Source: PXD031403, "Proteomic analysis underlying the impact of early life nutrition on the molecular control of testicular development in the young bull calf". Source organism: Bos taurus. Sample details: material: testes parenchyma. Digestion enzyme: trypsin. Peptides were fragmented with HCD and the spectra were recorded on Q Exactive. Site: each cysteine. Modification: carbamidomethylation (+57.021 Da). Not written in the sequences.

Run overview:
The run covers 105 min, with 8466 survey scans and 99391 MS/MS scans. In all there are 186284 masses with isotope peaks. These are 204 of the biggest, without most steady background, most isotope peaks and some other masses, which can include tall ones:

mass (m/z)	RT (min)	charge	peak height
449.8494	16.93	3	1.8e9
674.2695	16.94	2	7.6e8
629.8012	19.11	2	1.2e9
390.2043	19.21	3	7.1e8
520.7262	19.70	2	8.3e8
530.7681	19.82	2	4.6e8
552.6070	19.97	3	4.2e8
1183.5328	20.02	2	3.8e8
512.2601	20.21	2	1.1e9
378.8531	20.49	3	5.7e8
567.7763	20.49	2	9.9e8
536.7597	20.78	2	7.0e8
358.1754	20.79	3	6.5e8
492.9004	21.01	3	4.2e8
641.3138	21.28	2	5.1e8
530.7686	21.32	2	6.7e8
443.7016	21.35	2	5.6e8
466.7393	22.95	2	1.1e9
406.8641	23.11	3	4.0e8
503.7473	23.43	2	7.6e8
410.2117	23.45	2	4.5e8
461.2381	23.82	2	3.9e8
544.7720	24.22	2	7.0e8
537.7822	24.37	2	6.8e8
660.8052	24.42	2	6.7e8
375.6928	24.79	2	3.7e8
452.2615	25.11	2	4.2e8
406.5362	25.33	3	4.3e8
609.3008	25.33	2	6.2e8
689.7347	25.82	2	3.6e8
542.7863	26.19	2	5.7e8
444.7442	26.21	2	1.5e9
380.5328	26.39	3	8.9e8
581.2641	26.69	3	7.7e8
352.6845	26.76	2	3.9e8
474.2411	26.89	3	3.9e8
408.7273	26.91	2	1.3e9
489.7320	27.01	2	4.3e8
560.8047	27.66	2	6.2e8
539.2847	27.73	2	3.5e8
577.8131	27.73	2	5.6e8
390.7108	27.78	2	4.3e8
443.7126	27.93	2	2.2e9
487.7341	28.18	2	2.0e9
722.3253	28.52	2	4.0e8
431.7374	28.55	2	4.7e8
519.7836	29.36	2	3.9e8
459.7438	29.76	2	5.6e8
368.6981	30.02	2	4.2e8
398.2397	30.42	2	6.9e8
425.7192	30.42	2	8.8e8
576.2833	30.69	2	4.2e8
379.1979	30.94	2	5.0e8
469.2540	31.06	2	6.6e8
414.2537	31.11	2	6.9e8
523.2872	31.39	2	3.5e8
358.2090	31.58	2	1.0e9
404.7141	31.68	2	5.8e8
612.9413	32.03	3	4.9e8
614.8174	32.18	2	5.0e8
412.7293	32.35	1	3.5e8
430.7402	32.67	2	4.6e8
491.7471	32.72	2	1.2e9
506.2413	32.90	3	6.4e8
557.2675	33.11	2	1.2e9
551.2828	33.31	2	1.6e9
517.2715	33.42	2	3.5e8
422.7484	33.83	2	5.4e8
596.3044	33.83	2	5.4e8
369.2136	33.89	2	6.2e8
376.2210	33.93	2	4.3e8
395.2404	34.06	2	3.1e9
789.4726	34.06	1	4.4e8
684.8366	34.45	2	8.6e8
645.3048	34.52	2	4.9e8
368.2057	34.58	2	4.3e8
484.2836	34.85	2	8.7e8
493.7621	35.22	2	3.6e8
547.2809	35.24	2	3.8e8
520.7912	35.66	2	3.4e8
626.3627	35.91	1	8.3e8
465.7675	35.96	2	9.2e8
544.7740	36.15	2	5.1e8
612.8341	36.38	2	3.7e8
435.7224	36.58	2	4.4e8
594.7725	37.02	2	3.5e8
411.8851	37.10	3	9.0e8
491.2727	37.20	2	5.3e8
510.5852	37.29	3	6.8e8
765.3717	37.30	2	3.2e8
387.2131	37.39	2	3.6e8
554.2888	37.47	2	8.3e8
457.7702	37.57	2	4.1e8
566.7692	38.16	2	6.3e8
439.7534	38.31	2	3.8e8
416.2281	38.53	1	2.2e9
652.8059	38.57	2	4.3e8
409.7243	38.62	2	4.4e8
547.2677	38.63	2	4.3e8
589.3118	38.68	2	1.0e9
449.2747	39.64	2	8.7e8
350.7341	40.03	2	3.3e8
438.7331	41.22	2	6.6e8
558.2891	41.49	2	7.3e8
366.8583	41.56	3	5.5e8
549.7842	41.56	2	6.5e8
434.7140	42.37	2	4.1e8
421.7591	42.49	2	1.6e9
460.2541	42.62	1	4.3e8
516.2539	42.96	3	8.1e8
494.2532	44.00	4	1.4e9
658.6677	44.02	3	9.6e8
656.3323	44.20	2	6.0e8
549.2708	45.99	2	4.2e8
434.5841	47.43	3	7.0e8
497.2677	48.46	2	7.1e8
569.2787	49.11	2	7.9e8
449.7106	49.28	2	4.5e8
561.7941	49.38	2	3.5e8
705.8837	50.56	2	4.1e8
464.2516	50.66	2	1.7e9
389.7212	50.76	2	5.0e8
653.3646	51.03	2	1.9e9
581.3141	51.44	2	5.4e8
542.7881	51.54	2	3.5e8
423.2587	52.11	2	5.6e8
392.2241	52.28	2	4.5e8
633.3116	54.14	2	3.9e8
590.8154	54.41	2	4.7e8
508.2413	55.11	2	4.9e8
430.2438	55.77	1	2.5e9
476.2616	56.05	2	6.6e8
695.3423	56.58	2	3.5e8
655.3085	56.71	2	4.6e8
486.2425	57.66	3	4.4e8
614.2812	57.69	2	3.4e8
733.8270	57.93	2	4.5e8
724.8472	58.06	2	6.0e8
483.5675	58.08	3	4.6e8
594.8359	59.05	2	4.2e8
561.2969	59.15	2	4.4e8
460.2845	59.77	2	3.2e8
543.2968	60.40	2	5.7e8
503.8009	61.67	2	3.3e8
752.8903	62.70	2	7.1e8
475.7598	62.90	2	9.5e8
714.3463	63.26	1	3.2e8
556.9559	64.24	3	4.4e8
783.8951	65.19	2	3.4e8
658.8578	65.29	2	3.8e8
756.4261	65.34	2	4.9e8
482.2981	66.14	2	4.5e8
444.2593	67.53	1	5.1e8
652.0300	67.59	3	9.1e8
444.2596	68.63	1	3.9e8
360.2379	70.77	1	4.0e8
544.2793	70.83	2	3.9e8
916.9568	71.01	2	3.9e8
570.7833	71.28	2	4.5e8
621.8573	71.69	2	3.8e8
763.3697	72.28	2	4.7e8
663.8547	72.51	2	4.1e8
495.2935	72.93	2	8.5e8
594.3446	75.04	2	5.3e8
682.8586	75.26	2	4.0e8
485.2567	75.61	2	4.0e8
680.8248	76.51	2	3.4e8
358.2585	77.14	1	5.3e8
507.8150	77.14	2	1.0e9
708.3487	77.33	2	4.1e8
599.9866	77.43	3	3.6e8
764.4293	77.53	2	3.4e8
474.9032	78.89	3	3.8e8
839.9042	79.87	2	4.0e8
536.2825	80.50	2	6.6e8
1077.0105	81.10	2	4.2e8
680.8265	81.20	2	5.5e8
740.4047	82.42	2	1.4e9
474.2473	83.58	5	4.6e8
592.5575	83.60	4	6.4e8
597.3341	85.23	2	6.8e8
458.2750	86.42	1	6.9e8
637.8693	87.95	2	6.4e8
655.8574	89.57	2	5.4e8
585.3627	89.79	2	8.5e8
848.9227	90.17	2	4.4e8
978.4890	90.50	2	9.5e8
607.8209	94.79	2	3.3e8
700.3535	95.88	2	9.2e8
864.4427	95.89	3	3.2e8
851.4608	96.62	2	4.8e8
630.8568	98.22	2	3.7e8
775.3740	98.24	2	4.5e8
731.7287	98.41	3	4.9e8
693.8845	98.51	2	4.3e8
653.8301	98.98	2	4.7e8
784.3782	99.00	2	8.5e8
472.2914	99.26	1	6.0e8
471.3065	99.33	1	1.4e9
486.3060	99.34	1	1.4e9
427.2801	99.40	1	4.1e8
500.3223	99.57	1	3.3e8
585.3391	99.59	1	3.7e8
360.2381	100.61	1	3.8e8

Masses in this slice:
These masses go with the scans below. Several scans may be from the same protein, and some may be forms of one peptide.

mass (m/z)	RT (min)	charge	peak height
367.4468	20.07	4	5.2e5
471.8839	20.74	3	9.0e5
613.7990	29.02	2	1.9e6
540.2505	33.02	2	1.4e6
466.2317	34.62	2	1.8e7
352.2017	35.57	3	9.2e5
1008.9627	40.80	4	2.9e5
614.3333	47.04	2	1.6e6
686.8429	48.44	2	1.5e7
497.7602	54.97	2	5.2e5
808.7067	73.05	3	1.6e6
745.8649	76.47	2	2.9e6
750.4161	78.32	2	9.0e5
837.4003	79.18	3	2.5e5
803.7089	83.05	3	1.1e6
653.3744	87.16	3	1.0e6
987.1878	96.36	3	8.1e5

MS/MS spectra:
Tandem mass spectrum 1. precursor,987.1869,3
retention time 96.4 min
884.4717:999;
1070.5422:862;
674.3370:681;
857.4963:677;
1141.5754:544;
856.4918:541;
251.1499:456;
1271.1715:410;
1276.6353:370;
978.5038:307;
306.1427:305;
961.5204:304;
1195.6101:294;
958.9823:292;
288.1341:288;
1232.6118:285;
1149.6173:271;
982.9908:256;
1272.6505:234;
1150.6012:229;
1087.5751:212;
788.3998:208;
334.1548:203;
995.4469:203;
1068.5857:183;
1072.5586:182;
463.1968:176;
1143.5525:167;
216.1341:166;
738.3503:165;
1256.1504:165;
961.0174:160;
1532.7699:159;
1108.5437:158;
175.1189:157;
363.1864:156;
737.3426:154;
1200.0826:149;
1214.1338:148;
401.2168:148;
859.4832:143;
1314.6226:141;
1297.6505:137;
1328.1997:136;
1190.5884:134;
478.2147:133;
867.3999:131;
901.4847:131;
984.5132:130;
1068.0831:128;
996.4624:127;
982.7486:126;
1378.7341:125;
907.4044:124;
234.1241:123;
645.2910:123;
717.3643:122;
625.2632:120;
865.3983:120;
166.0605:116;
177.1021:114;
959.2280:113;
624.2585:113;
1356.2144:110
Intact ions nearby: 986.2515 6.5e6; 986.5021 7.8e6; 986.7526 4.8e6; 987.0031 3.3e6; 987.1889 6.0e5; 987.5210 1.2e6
Peptide matches:
1. GFTINEYTIRPLGVTGVAGEPLPVDSEK | 99%
Source protein: DNA polymerase beta (POLB, Q27958)
Annotation:
177.1021	a2
288.1341	b3-H2O
306.1427	b3
363.1864	y3
401.2168	b4-H2O
478.2147	y4
645.2910	b6-NH3
674.3370	y6
884.4717	y8
901.4847	b17-NH3^2+
961.0174	y19^2+
961.5204	y19^2+ 13C
1068.0831	y21^2+
1068.5857	y21^2+ 13C
1070.5422	y10
1141.5754	y11
1149.6173	y22^2+
1195.6101	b10
1214.1338	y23^2+
1271.1715	y24^2+
1297.6505	y13
Probably mixed in: LHDEEIQELQAQIQEQHVQIDMDVSKPDLTAALR [z=4] - y1 175.1189, b2 251.1499, b5 624.2585, b6 737.3426, y8 856.4918, b7 865.3983

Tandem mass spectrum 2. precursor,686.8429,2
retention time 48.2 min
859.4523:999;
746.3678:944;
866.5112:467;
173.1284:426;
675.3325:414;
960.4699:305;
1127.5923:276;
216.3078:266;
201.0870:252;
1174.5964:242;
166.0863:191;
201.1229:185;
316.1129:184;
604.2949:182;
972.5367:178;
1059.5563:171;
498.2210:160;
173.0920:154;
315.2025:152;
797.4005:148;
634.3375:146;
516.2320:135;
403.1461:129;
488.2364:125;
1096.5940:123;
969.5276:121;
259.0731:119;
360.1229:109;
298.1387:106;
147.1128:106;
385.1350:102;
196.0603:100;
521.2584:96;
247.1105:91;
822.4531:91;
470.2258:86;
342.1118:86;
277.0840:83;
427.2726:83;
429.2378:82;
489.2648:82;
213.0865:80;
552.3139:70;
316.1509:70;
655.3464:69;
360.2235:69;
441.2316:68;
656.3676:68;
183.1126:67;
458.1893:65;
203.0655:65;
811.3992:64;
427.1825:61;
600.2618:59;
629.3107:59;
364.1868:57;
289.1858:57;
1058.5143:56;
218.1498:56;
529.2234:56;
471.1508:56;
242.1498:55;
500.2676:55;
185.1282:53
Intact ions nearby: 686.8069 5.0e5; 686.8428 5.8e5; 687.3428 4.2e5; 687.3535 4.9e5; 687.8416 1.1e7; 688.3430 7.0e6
Peptide matches:
1. EM[Oxidation]TEPLNLNPAK | 99%
Source protein: N-acylneuraminate cytidylyltransferase (CMAS, Q3SZM5)
Annotation:
147.1128	y1
201.1229	y2-NH3
213.0865	b2-CH4SO
218.1498	y2
259.0731	b2-H2O
277.0840	b2
315.2025	y3
360.1229	b3-H2O
429.2378	y4
489.2648	y9-H2O^2+
656.3676	y6
866.5112	y8
1096.5940	y10
Probably mixed in: AEDSLLAADEAAAK [z=2] - b2 201.0870, y3 289.1858, b3 316.1129, y4 360.2235, b4 403.1461, b5 516.2320, y6 604.2949, b6 629.3107, y7 675.3325, y8 746.3678, y9 859.4523, y10 972.5367, y12 1174.5964

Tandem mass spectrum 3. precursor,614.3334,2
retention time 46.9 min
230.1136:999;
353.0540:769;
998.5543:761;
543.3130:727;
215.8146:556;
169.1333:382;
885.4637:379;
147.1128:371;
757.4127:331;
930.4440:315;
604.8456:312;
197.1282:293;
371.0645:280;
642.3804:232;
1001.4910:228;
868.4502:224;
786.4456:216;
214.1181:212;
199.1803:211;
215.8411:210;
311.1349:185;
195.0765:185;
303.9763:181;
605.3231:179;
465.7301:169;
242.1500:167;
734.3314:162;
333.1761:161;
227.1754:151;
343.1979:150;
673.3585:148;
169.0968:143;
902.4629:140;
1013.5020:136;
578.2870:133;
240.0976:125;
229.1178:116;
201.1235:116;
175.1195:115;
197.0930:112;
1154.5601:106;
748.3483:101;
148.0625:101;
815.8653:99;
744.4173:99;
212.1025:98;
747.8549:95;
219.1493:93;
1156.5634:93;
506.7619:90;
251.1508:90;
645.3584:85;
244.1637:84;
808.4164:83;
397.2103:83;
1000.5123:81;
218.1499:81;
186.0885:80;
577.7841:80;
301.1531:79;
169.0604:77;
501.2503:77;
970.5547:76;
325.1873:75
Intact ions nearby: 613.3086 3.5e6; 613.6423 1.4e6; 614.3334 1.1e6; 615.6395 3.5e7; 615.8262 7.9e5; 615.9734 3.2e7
Peptide matches:
1. TQLQDVPLGEK | 99%
Source protein: [histone-H3]-N(6),N(6)-dimethyl-L-lysine(4) FAD-dependent demethylase (KDM1B, A0A3Q1LGR3)
Annotation:
147.1128	y1
212.1025	b2-H2O
230.1136	b2
325.1873	b3-H2O
333.1761	y3
343.1979	b3
397.2103	int PLGE
543.3130	y5
605.3231	prec-H2O^2+
642.3804	y6
757.4127	y7
868.4502	y8-NH3
885.4637	y8
998.5543	y9

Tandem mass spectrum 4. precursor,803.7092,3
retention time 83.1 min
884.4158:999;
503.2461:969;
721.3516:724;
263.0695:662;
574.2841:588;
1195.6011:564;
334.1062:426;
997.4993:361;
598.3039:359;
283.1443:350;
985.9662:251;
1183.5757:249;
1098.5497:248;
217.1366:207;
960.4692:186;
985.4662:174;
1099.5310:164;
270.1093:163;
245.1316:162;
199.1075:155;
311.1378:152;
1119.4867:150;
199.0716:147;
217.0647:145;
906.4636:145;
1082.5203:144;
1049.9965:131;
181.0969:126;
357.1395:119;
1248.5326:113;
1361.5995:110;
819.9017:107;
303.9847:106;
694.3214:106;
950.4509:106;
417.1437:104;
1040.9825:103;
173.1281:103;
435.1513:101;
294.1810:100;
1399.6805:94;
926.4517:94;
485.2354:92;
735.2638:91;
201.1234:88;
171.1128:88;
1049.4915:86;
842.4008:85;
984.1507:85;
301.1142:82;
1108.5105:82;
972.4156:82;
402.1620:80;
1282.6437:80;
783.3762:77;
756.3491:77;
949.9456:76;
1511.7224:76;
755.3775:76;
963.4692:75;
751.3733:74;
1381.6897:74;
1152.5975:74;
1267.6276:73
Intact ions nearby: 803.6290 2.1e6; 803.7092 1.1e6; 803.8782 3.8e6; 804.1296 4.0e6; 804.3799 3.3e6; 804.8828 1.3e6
Peptide matches:
1. FYQAEMEELDFVSATEQSRK isolated at M+1 | 90%
Source protein: Serpin B6 (SERPINB6, O02739)
Annotation:
283.1443	a2
311.1378	b2
755.3775	y13^2+
819.9017	y14^2+
906.4636	y8
949.9456	y16^2+
950.4509	y16^2+ 13C
985.4662	y17^2+
985.9662	y17^2+ 13C
1040.9825	y18-NH3^2+
1049.4915	y18^2+
1049.9965	y18^2+ 13C
1152.5975	y10
1267.6276	y11

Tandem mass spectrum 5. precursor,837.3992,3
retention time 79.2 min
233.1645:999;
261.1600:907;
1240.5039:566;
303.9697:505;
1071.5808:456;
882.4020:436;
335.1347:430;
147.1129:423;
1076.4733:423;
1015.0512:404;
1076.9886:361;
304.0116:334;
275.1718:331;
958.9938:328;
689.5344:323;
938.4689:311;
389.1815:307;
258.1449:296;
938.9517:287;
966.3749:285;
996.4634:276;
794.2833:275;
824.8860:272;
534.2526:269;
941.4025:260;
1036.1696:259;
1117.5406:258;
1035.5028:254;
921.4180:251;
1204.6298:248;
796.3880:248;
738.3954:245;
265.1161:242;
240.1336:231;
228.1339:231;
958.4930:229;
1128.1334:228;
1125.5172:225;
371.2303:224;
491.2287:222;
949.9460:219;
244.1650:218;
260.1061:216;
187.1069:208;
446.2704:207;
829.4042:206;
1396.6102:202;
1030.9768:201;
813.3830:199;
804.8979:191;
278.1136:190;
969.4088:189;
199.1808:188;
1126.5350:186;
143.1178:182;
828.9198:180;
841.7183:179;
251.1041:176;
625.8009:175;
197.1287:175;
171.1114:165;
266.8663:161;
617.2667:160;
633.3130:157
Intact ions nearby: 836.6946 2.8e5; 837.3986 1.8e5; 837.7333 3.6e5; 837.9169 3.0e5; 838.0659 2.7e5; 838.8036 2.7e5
Peptide matches:
1. LFVCNIDGCLTNGHIYVSGDQK | 90%
Source protein: N-acylneuraminate cytidylyltransferase (CMAS, Q3SZM5)
Annotation:
147.1129	y1
233.1645	a2
258.1449	y2-NH3
261.1600	b2
275.1718	y2
534.2526	y5
617.2667	b5-NH3
633.3130	y6
796.3880	y7
824.8860	y15^2+
882.4020	y16^2+
938.9517	y17^2+
1125.5172	y20^2+

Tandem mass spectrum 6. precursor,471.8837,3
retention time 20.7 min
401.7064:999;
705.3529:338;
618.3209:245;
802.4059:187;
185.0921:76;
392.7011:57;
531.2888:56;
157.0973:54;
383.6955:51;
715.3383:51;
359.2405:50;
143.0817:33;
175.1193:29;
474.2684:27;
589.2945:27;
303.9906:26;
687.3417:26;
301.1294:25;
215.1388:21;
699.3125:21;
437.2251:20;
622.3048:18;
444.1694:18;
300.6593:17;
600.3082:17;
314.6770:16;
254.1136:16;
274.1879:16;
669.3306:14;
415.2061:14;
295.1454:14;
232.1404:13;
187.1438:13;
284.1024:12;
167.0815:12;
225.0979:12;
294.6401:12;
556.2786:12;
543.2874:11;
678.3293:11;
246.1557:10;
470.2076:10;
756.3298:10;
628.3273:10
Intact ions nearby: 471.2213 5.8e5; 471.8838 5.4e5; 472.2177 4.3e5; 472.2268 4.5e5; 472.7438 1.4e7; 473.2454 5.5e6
Peptide matches:
1. HNISHM[Oxidation]SMDVAR | 80%
2. HNISHMSM[Oxidation]DVAR | 5%
Source protein: WD repeat and FYVE domain-containing protein 1 (WDFY1, Q2KIY3)
Annotation under the best match:
175.1193	y1
246.1557	y2
295.1454	b5^2+
589.2945	b5
678.3293	y6
Probably mixed in: AAPSSGDLAR [z=2] - b2 143.0817, y3 359.2405, y4 474.2684, y5 531.2888, y6 618.3209, y7 705.3529, y8 802.4059

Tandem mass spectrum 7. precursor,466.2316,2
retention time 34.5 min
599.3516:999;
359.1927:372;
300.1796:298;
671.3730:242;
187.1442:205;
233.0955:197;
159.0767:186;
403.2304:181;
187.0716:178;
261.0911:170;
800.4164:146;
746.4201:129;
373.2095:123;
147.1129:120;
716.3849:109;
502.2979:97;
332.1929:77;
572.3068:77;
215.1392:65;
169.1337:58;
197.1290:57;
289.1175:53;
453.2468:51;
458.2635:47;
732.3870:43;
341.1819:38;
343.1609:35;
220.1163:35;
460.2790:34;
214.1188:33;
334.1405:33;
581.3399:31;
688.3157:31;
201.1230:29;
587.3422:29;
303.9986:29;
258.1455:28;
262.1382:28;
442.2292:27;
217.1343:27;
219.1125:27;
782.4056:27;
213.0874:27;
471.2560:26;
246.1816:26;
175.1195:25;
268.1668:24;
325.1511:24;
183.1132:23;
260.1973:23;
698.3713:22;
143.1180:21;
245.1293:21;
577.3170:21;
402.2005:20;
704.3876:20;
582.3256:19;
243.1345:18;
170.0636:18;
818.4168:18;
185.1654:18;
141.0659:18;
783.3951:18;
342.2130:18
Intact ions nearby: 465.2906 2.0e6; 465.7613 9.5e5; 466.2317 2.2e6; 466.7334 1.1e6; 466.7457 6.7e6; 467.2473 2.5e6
Peptide matches:
1. MEVNVPDK | 99%
Source protein: N-acylneuraminate cytidylyltransferase (CMAS, Q3SZM5)
Annotation:
147.1129	y1
233.0955	a2
261.0911	b2
262.1382	y2
325.1511	int EVN-H2O
341.1819	y3-H2O
343.1609	int EVN
359.1927	y3
442.2292	int EVNV
458.2635	y4
572.3068	y5
671.3730	y6
782.4056	y7-H2O
783.3951	y7-NH3
800.4164	y7
Probably mixed in: DAFPVAGQK [z=2] - b2 187.0716, y3 332.1929, b3 334.1405, y4 403.2304, y5 502.2979, y6 599.3516, y7 746.4201

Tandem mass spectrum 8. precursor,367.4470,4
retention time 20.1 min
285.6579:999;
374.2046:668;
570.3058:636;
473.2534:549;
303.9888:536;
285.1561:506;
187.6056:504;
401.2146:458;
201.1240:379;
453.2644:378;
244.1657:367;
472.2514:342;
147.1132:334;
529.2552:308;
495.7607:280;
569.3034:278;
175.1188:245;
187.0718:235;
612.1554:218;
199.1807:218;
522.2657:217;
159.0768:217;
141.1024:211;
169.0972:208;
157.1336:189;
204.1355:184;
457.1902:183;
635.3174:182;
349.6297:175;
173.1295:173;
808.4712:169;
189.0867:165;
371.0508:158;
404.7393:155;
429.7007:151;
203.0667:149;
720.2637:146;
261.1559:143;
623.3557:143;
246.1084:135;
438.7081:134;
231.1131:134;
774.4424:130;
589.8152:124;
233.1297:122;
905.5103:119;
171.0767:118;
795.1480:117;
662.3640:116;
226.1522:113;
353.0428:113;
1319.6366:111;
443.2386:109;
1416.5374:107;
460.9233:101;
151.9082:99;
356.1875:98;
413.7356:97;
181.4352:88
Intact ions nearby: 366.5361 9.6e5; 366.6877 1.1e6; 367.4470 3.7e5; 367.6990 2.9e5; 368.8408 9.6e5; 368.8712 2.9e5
Peptide matches:
1. VTSDASPGKLEHPK isolated at M+1 | 99%
Source protein: [histone-H3]-N(6),N(6)-dimethyl-L-lysine(4) FAD-dependent demethylase (KDM1B, A0A3Q1LGR3)
Annotation:
147.1132	y1
173.1295	a2
201.1240	b2
244.1657	y2
404.7393	y7^2+
453.2644	y8^2+
589.8152	y11^2+
623.3557	y5
808.4712	y7
905.5103	y8

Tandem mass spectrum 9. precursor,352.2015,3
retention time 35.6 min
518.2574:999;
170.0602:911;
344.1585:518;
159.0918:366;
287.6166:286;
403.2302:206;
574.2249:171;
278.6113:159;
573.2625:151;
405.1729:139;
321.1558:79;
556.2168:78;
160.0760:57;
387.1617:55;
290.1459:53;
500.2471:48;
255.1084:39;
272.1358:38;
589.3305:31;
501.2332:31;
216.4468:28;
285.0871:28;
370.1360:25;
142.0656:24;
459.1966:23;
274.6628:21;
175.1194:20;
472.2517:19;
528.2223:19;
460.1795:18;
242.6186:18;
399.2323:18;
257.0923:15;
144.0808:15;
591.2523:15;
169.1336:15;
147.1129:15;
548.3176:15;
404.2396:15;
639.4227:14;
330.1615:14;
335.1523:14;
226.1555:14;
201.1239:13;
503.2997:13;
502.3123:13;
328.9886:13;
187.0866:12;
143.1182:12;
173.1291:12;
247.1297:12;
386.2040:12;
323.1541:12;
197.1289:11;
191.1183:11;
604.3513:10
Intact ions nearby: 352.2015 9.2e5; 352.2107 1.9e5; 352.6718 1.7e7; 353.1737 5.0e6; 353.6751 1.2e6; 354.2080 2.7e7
Peptide matches:
1. SGIGHETLLK | 60%
Source protein: G patch domain-containing protein 11 (GPATCH11, Q2KI19), if the peptide is right
Annotation:
147.1129	y1
399.2323	y7^2+

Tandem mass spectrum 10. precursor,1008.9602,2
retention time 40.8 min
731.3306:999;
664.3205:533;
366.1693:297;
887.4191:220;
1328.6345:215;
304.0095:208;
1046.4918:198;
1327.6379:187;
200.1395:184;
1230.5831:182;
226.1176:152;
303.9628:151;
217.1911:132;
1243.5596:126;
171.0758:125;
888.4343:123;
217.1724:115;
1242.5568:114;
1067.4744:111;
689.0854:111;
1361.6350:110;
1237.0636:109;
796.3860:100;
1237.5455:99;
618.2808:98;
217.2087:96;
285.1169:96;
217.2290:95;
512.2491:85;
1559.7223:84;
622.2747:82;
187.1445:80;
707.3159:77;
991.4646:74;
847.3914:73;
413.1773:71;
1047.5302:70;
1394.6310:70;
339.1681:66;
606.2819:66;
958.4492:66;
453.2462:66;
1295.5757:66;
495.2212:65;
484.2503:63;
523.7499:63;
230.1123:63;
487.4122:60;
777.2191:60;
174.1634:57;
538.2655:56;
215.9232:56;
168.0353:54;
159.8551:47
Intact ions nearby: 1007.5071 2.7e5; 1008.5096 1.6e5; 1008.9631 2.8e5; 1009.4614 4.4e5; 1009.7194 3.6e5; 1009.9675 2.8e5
Peptide matches: unknown

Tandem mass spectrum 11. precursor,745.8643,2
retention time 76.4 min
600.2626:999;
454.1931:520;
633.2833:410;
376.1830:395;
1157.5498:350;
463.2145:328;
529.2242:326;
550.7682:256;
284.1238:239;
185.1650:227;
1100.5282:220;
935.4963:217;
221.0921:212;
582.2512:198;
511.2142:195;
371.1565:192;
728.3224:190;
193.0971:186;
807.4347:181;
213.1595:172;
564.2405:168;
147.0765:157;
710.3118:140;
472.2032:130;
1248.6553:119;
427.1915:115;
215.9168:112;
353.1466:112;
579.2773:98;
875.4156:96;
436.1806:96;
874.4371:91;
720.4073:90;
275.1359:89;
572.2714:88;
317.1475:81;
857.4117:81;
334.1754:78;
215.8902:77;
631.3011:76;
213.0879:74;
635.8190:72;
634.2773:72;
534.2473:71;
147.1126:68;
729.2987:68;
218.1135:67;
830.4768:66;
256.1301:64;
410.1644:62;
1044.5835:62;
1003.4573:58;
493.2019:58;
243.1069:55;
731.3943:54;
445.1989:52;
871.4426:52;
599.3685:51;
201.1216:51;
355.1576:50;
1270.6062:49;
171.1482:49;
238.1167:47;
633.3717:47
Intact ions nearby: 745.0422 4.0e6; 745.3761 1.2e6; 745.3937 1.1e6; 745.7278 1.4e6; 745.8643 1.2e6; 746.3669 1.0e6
Peptide matches: unidentified

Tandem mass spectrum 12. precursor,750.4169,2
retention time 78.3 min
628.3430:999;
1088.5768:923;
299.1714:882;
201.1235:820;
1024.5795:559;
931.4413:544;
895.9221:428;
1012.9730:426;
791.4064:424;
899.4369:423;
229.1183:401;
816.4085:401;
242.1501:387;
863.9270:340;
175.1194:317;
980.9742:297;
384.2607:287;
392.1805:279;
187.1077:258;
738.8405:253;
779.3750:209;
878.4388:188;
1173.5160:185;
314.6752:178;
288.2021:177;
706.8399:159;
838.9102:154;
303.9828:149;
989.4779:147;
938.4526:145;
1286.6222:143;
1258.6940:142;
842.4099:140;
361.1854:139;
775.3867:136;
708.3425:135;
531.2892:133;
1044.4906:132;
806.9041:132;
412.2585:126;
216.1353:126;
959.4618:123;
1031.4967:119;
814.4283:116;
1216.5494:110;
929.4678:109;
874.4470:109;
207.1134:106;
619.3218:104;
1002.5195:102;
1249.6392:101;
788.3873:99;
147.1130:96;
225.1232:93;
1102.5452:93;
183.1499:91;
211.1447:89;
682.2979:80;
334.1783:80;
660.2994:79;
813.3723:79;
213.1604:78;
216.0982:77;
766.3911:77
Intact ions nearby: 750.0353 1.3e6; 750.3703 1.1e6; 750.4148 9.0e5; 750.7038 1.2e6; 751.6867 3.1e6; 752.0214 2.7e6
Peptide matches:
1. LQGLPIVAGTM[Oxidation]DIR | 99%
Source protein: RNA-binding protein 12 (RBM12, F1MND5)
Annotation:
175.1194	y1
225.1232	b2-NH3
242.1501	b2
288.2021	y2
299.1714	b3
384.2607	a4
412.2585	b4
708.3425	y6
779.3750	y7
878.4388	y8
1024.5795	y10-CH4SO
1088.5768	y10
1258.6940	y12

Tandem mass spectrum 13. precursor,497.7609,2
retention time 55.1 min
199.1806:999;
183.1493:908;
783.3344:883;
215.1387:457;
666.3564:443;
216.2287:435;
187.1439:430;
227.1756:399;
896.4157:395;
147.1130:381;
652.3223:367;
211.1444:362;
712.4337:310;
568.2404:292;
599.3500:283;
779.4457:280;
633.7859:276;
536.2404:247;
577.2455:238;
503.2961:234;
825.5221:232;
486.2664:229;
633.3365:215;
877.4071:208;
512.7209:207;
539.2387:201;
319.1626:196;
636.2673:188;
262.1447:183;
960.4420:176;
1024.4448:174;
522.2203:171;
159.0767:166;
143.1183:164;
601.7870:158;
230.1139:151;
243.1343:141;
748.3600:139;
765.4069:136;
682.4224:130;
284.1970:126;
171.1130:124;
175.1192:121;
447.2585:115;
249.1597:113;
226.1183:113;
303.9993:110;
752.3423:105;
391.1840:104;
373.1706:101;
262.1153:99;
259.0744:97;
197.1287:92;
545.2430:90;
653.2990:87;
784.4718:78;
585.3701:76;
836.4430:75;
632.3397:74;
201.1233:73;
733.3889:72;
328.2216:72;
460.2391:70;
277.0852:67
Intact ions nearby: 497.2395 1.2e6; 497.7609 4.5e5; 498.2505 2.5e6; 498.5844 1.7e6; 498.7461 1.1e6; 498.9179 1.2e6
Peptide matches:
1. TGAILFCGR | 90%
Source protein: Serpin B6 (SERPINB6, O02739)
Annotation:
159.0767	b2
175.1192	y1
230.1139	b3
539.2387	y4
652.3223	y5
765.4069	y6
836.4430	y7
Probably mixed in: LLIEM[Oxidation]EDWKGDK [z=3] - y1 147.1130, b2 227.1756, y3 319.1626, y4 447.2585, y5 633.3365, y6 748.3600, y7 877.4071, y8 1024.4448

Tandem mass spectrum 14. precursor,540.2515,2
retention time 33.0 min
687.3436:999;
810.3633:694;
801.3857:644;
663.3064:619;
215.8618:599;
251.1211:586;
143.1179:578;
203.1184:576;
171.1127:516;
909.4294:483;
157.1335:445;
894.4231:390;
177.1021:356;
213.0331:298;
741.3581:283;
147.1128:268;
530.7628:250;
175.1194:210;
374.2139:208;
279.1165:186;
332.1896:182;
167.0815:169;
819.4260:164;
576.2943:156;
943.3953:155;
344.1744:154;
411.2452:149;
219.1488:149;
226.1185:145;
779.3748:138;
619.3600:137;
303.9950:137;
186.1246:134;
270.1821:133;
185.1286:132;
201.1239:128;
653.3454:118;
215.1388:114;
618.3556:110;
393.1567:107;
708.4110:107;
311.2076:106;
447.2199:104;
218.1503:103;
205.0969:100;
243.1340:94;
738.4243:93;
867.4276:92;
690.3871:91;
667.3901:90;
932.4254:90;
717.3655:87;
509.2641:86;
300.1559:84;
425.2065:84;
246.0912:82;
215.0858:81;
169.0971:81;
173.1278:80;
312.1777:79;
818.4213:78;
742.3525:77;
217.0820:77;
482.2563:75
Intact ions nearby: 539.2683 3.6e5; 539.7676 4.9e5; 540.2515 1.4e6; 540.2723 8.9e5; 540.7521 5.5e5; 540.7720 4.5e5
Peptide matches:
1. FMNPTDQAR | 99%
Source protein: WW domain binding protein 11 (WBP11, E1BNM6)
Annotation:
175.1194	y1
251.1211	a2
279.1165	b2
344.1744	y6^2+
374.2139	y3
393.1567	b3
687.3436	y6
801.3857	y7
932.4254	y8

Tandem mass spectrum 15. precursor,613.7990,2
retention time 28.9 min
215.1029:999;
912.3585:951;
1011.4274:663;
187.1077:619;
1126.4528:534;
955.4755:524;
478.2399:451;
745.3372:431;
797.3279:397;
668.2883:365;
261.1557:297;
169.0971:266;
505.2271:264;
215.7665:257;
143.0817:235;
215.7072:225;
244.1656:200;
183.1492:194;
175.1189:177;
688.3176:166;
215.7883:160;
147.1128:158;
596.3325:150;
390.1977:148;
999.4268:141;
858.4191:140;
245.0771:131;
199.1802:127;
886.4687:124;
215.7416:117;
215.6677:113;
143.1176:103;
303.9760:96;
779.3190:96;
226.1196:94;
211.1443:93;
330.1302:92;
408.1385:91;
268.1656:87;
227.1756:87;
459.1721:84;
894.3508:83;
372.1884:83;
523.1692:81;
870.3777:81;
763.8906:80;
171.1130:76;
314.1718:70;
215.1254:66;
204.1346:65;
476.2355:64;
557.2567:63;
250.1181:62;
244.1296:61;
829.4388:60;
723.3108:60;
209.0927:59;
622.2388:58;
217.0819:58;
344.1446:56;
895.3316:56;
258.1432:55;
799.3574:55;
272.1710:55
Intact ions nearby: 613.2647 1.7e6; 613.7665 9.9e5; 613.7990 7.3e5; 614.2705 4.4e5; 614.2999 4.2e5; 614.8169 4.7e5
Peptide matches:
1. AAEPLGPDAEEK | 99%
Source protein: ATP-dependent RNA helicase SUPV3L1, mitochondrial (SUPV3L1, A0AAF6DLT1)
Annotation:
143.0817	b2
147.1128	y1
244.1296	a3
258.1432	y2-H2O
476.2355	y4
478.2399	y9^2+
688.3176	y6
745.3372	y7
858.4191	y8
955.4755	y9
Probably mixed in: VDVDEYDENK [z=2] - b2 215.1029, y2 261.1557, b3 314.1718, y3 390.1977, y4 505.2271, y5 668.2883, y6 797.3279, y7 912.3585, y8 1011.4274, y9 1126.4528

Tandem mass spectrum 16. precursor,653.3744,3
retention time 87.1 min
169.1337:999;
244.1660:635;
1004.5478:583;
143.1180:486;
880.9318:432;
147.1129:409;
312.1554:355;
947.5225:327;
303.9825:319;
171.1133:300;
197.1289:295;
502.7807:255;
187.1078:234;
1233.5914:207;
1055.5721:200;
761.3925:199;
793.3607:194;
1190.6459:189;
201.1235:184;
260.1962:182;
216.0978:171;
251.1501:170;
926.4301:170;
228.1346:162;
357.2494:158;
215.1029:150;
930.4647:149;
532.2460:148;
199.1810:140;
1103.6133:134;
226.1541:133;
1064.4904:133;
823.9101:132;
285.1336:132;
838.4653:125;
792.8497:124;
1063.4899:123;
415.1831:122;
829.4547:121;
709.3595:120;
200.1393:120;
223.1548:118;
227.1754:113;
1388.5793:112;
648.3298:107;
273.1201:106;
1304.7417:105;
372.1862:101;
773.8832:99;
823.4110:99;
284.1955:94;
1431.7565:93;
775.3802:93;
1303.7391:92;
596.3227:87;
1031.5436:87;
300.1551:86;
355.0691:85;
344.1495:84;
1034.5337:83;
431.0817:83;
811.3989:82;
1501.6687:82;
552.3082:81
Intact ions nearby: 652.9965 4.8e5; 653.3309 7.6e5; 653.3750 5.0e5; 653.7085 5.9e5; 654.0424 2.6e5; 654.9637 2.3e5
Peptide matches:
1. GLINTGVLSVGPDQHLLPK | 99%
Source protein: [histone-H3]-N(6),N(6)-dimethyl-L-lysine(4) FAD-dependent demethylase (KDM1B, A0A3Q1LGR3)
Annotation:
143.1180	a2
147.1129	y1
171.1133	b2
226.1541	y2-H2O
244.1660	y2
273.1201	int NTG
284.1955	b3
357.2494	y3
372.1862	int NTGV
502.7807	y9^2+
552.3082	y10^2+
829.4547	y16-NH3^2+
838.4653	b9-NH3
947.5225	y8
1004.5478	y9
1103.6133	y10
1190.6459	y11
1303.7391	y12
1304.7417	y12 13C

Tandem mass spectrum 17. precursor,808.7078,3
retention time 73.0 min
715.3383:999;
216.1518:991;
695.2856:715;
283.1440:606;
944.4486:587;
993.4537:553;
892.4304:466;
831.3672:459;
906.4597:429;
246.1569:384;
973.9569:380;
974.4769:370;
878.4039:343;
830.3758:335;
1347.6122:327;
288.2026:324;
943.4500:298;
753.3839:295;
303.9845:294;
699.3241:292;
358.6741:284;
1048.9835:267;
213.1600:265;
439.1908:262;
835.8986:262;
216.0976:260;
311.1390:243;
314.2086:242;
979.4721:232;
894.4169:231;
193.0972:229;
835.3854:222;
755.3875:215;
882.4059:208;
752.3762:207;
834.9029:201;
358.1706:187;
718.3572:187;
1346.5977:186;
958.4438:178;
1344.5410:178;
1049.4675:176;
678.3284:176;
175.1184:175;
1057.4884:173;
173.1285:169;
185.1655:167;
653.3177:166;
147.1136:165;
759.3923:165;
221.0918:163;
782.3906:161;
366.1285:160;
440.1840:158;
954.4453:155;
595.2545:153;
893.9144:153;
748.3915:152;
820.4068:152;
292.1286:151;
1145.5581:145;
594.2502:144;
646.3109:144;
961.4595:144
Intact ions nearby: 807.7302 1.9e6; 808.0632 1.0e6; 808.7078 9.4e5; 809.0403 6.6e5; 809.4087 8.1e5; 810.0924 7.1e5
Peptide matches:
1. GYEQYGYEGRDYIALNEDLR | 85%
Annotation:
175.1184	y1
193.0972	a2
221.0918	b2
288.2026	y2
646.3109	y5
759.3923	y6
782.3906	y13^2+
892.4304	y15^2+
973.9569	y16^2+

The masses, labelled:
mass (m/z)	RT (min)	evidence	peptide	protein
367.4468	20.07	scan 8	VTSDASPGKLEHPK isolated at M+1	KDM1B
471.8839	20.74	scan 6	HNISHM[Oxidation]SMDVAR (site uncertain)	WDFY1
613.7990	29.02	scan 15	AAEPLGPDAEEK	SUPV3L1
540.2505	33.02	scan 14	FMNPTDQAR	WBP11
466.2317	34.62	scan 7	MEVNVPDK	CMAS
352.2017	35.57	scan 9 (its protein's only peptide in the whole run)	SGIGHETLLK (uncertain)	GPATCH11, if the peptide is right (rests on one peptide)
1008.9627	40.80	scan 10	unassigned	-
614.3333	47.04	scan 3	TQLQDVPLGEK	KDM1B
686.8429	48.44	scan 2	EM[Oxidation]TEPLNLNPAK	CMAS
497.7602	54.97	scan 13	TGAILFCGR	SERPINB6
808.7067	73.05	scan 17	GYEQYGYEGRDYIALNEDLR	-
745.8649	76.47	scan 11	unassigned	-
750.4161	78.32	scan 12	LQGLPIVAGTM[Oxidation]DIR	RBM12
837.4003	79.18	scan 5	LFVCNIDGCLTNGHIYVSGDQK	CMAS
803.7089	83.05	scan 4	FYQAEMEELDFVSATEQSRK isolated at M+1	SERPINB6
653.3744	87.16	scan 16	GLINTGVLSVGPDQHLLPK	KDM1B
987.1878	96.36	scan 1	GFTINEYTIRPLGVTGVAGEPLPVDSEK	POLB

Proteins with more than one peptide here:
- Scans 2, 5 and 7: 3 peptides of N-acylneuraminate cytidylyltransferase (CMAS, Q3SZM5). These scans cover residues 189-200, 277-298 and 343-350 of its 434 residues.
- Scans 3, 8 and 16: 3 peptides of [histone-H3]-N(6),N(6)-dimethyl-L-lysine(4) FAD-dependent demethylase (KDM1B, A0A3Q1LGR3). These scans cover residues 341-354, 459-477 and 601-611 of its 921 residues.
- Scans 4 and 13: 2 peptides of Serpin B6 (SERPINB6, O02739). These scans cover residues 114-133 and 366-374 of its 378 residues.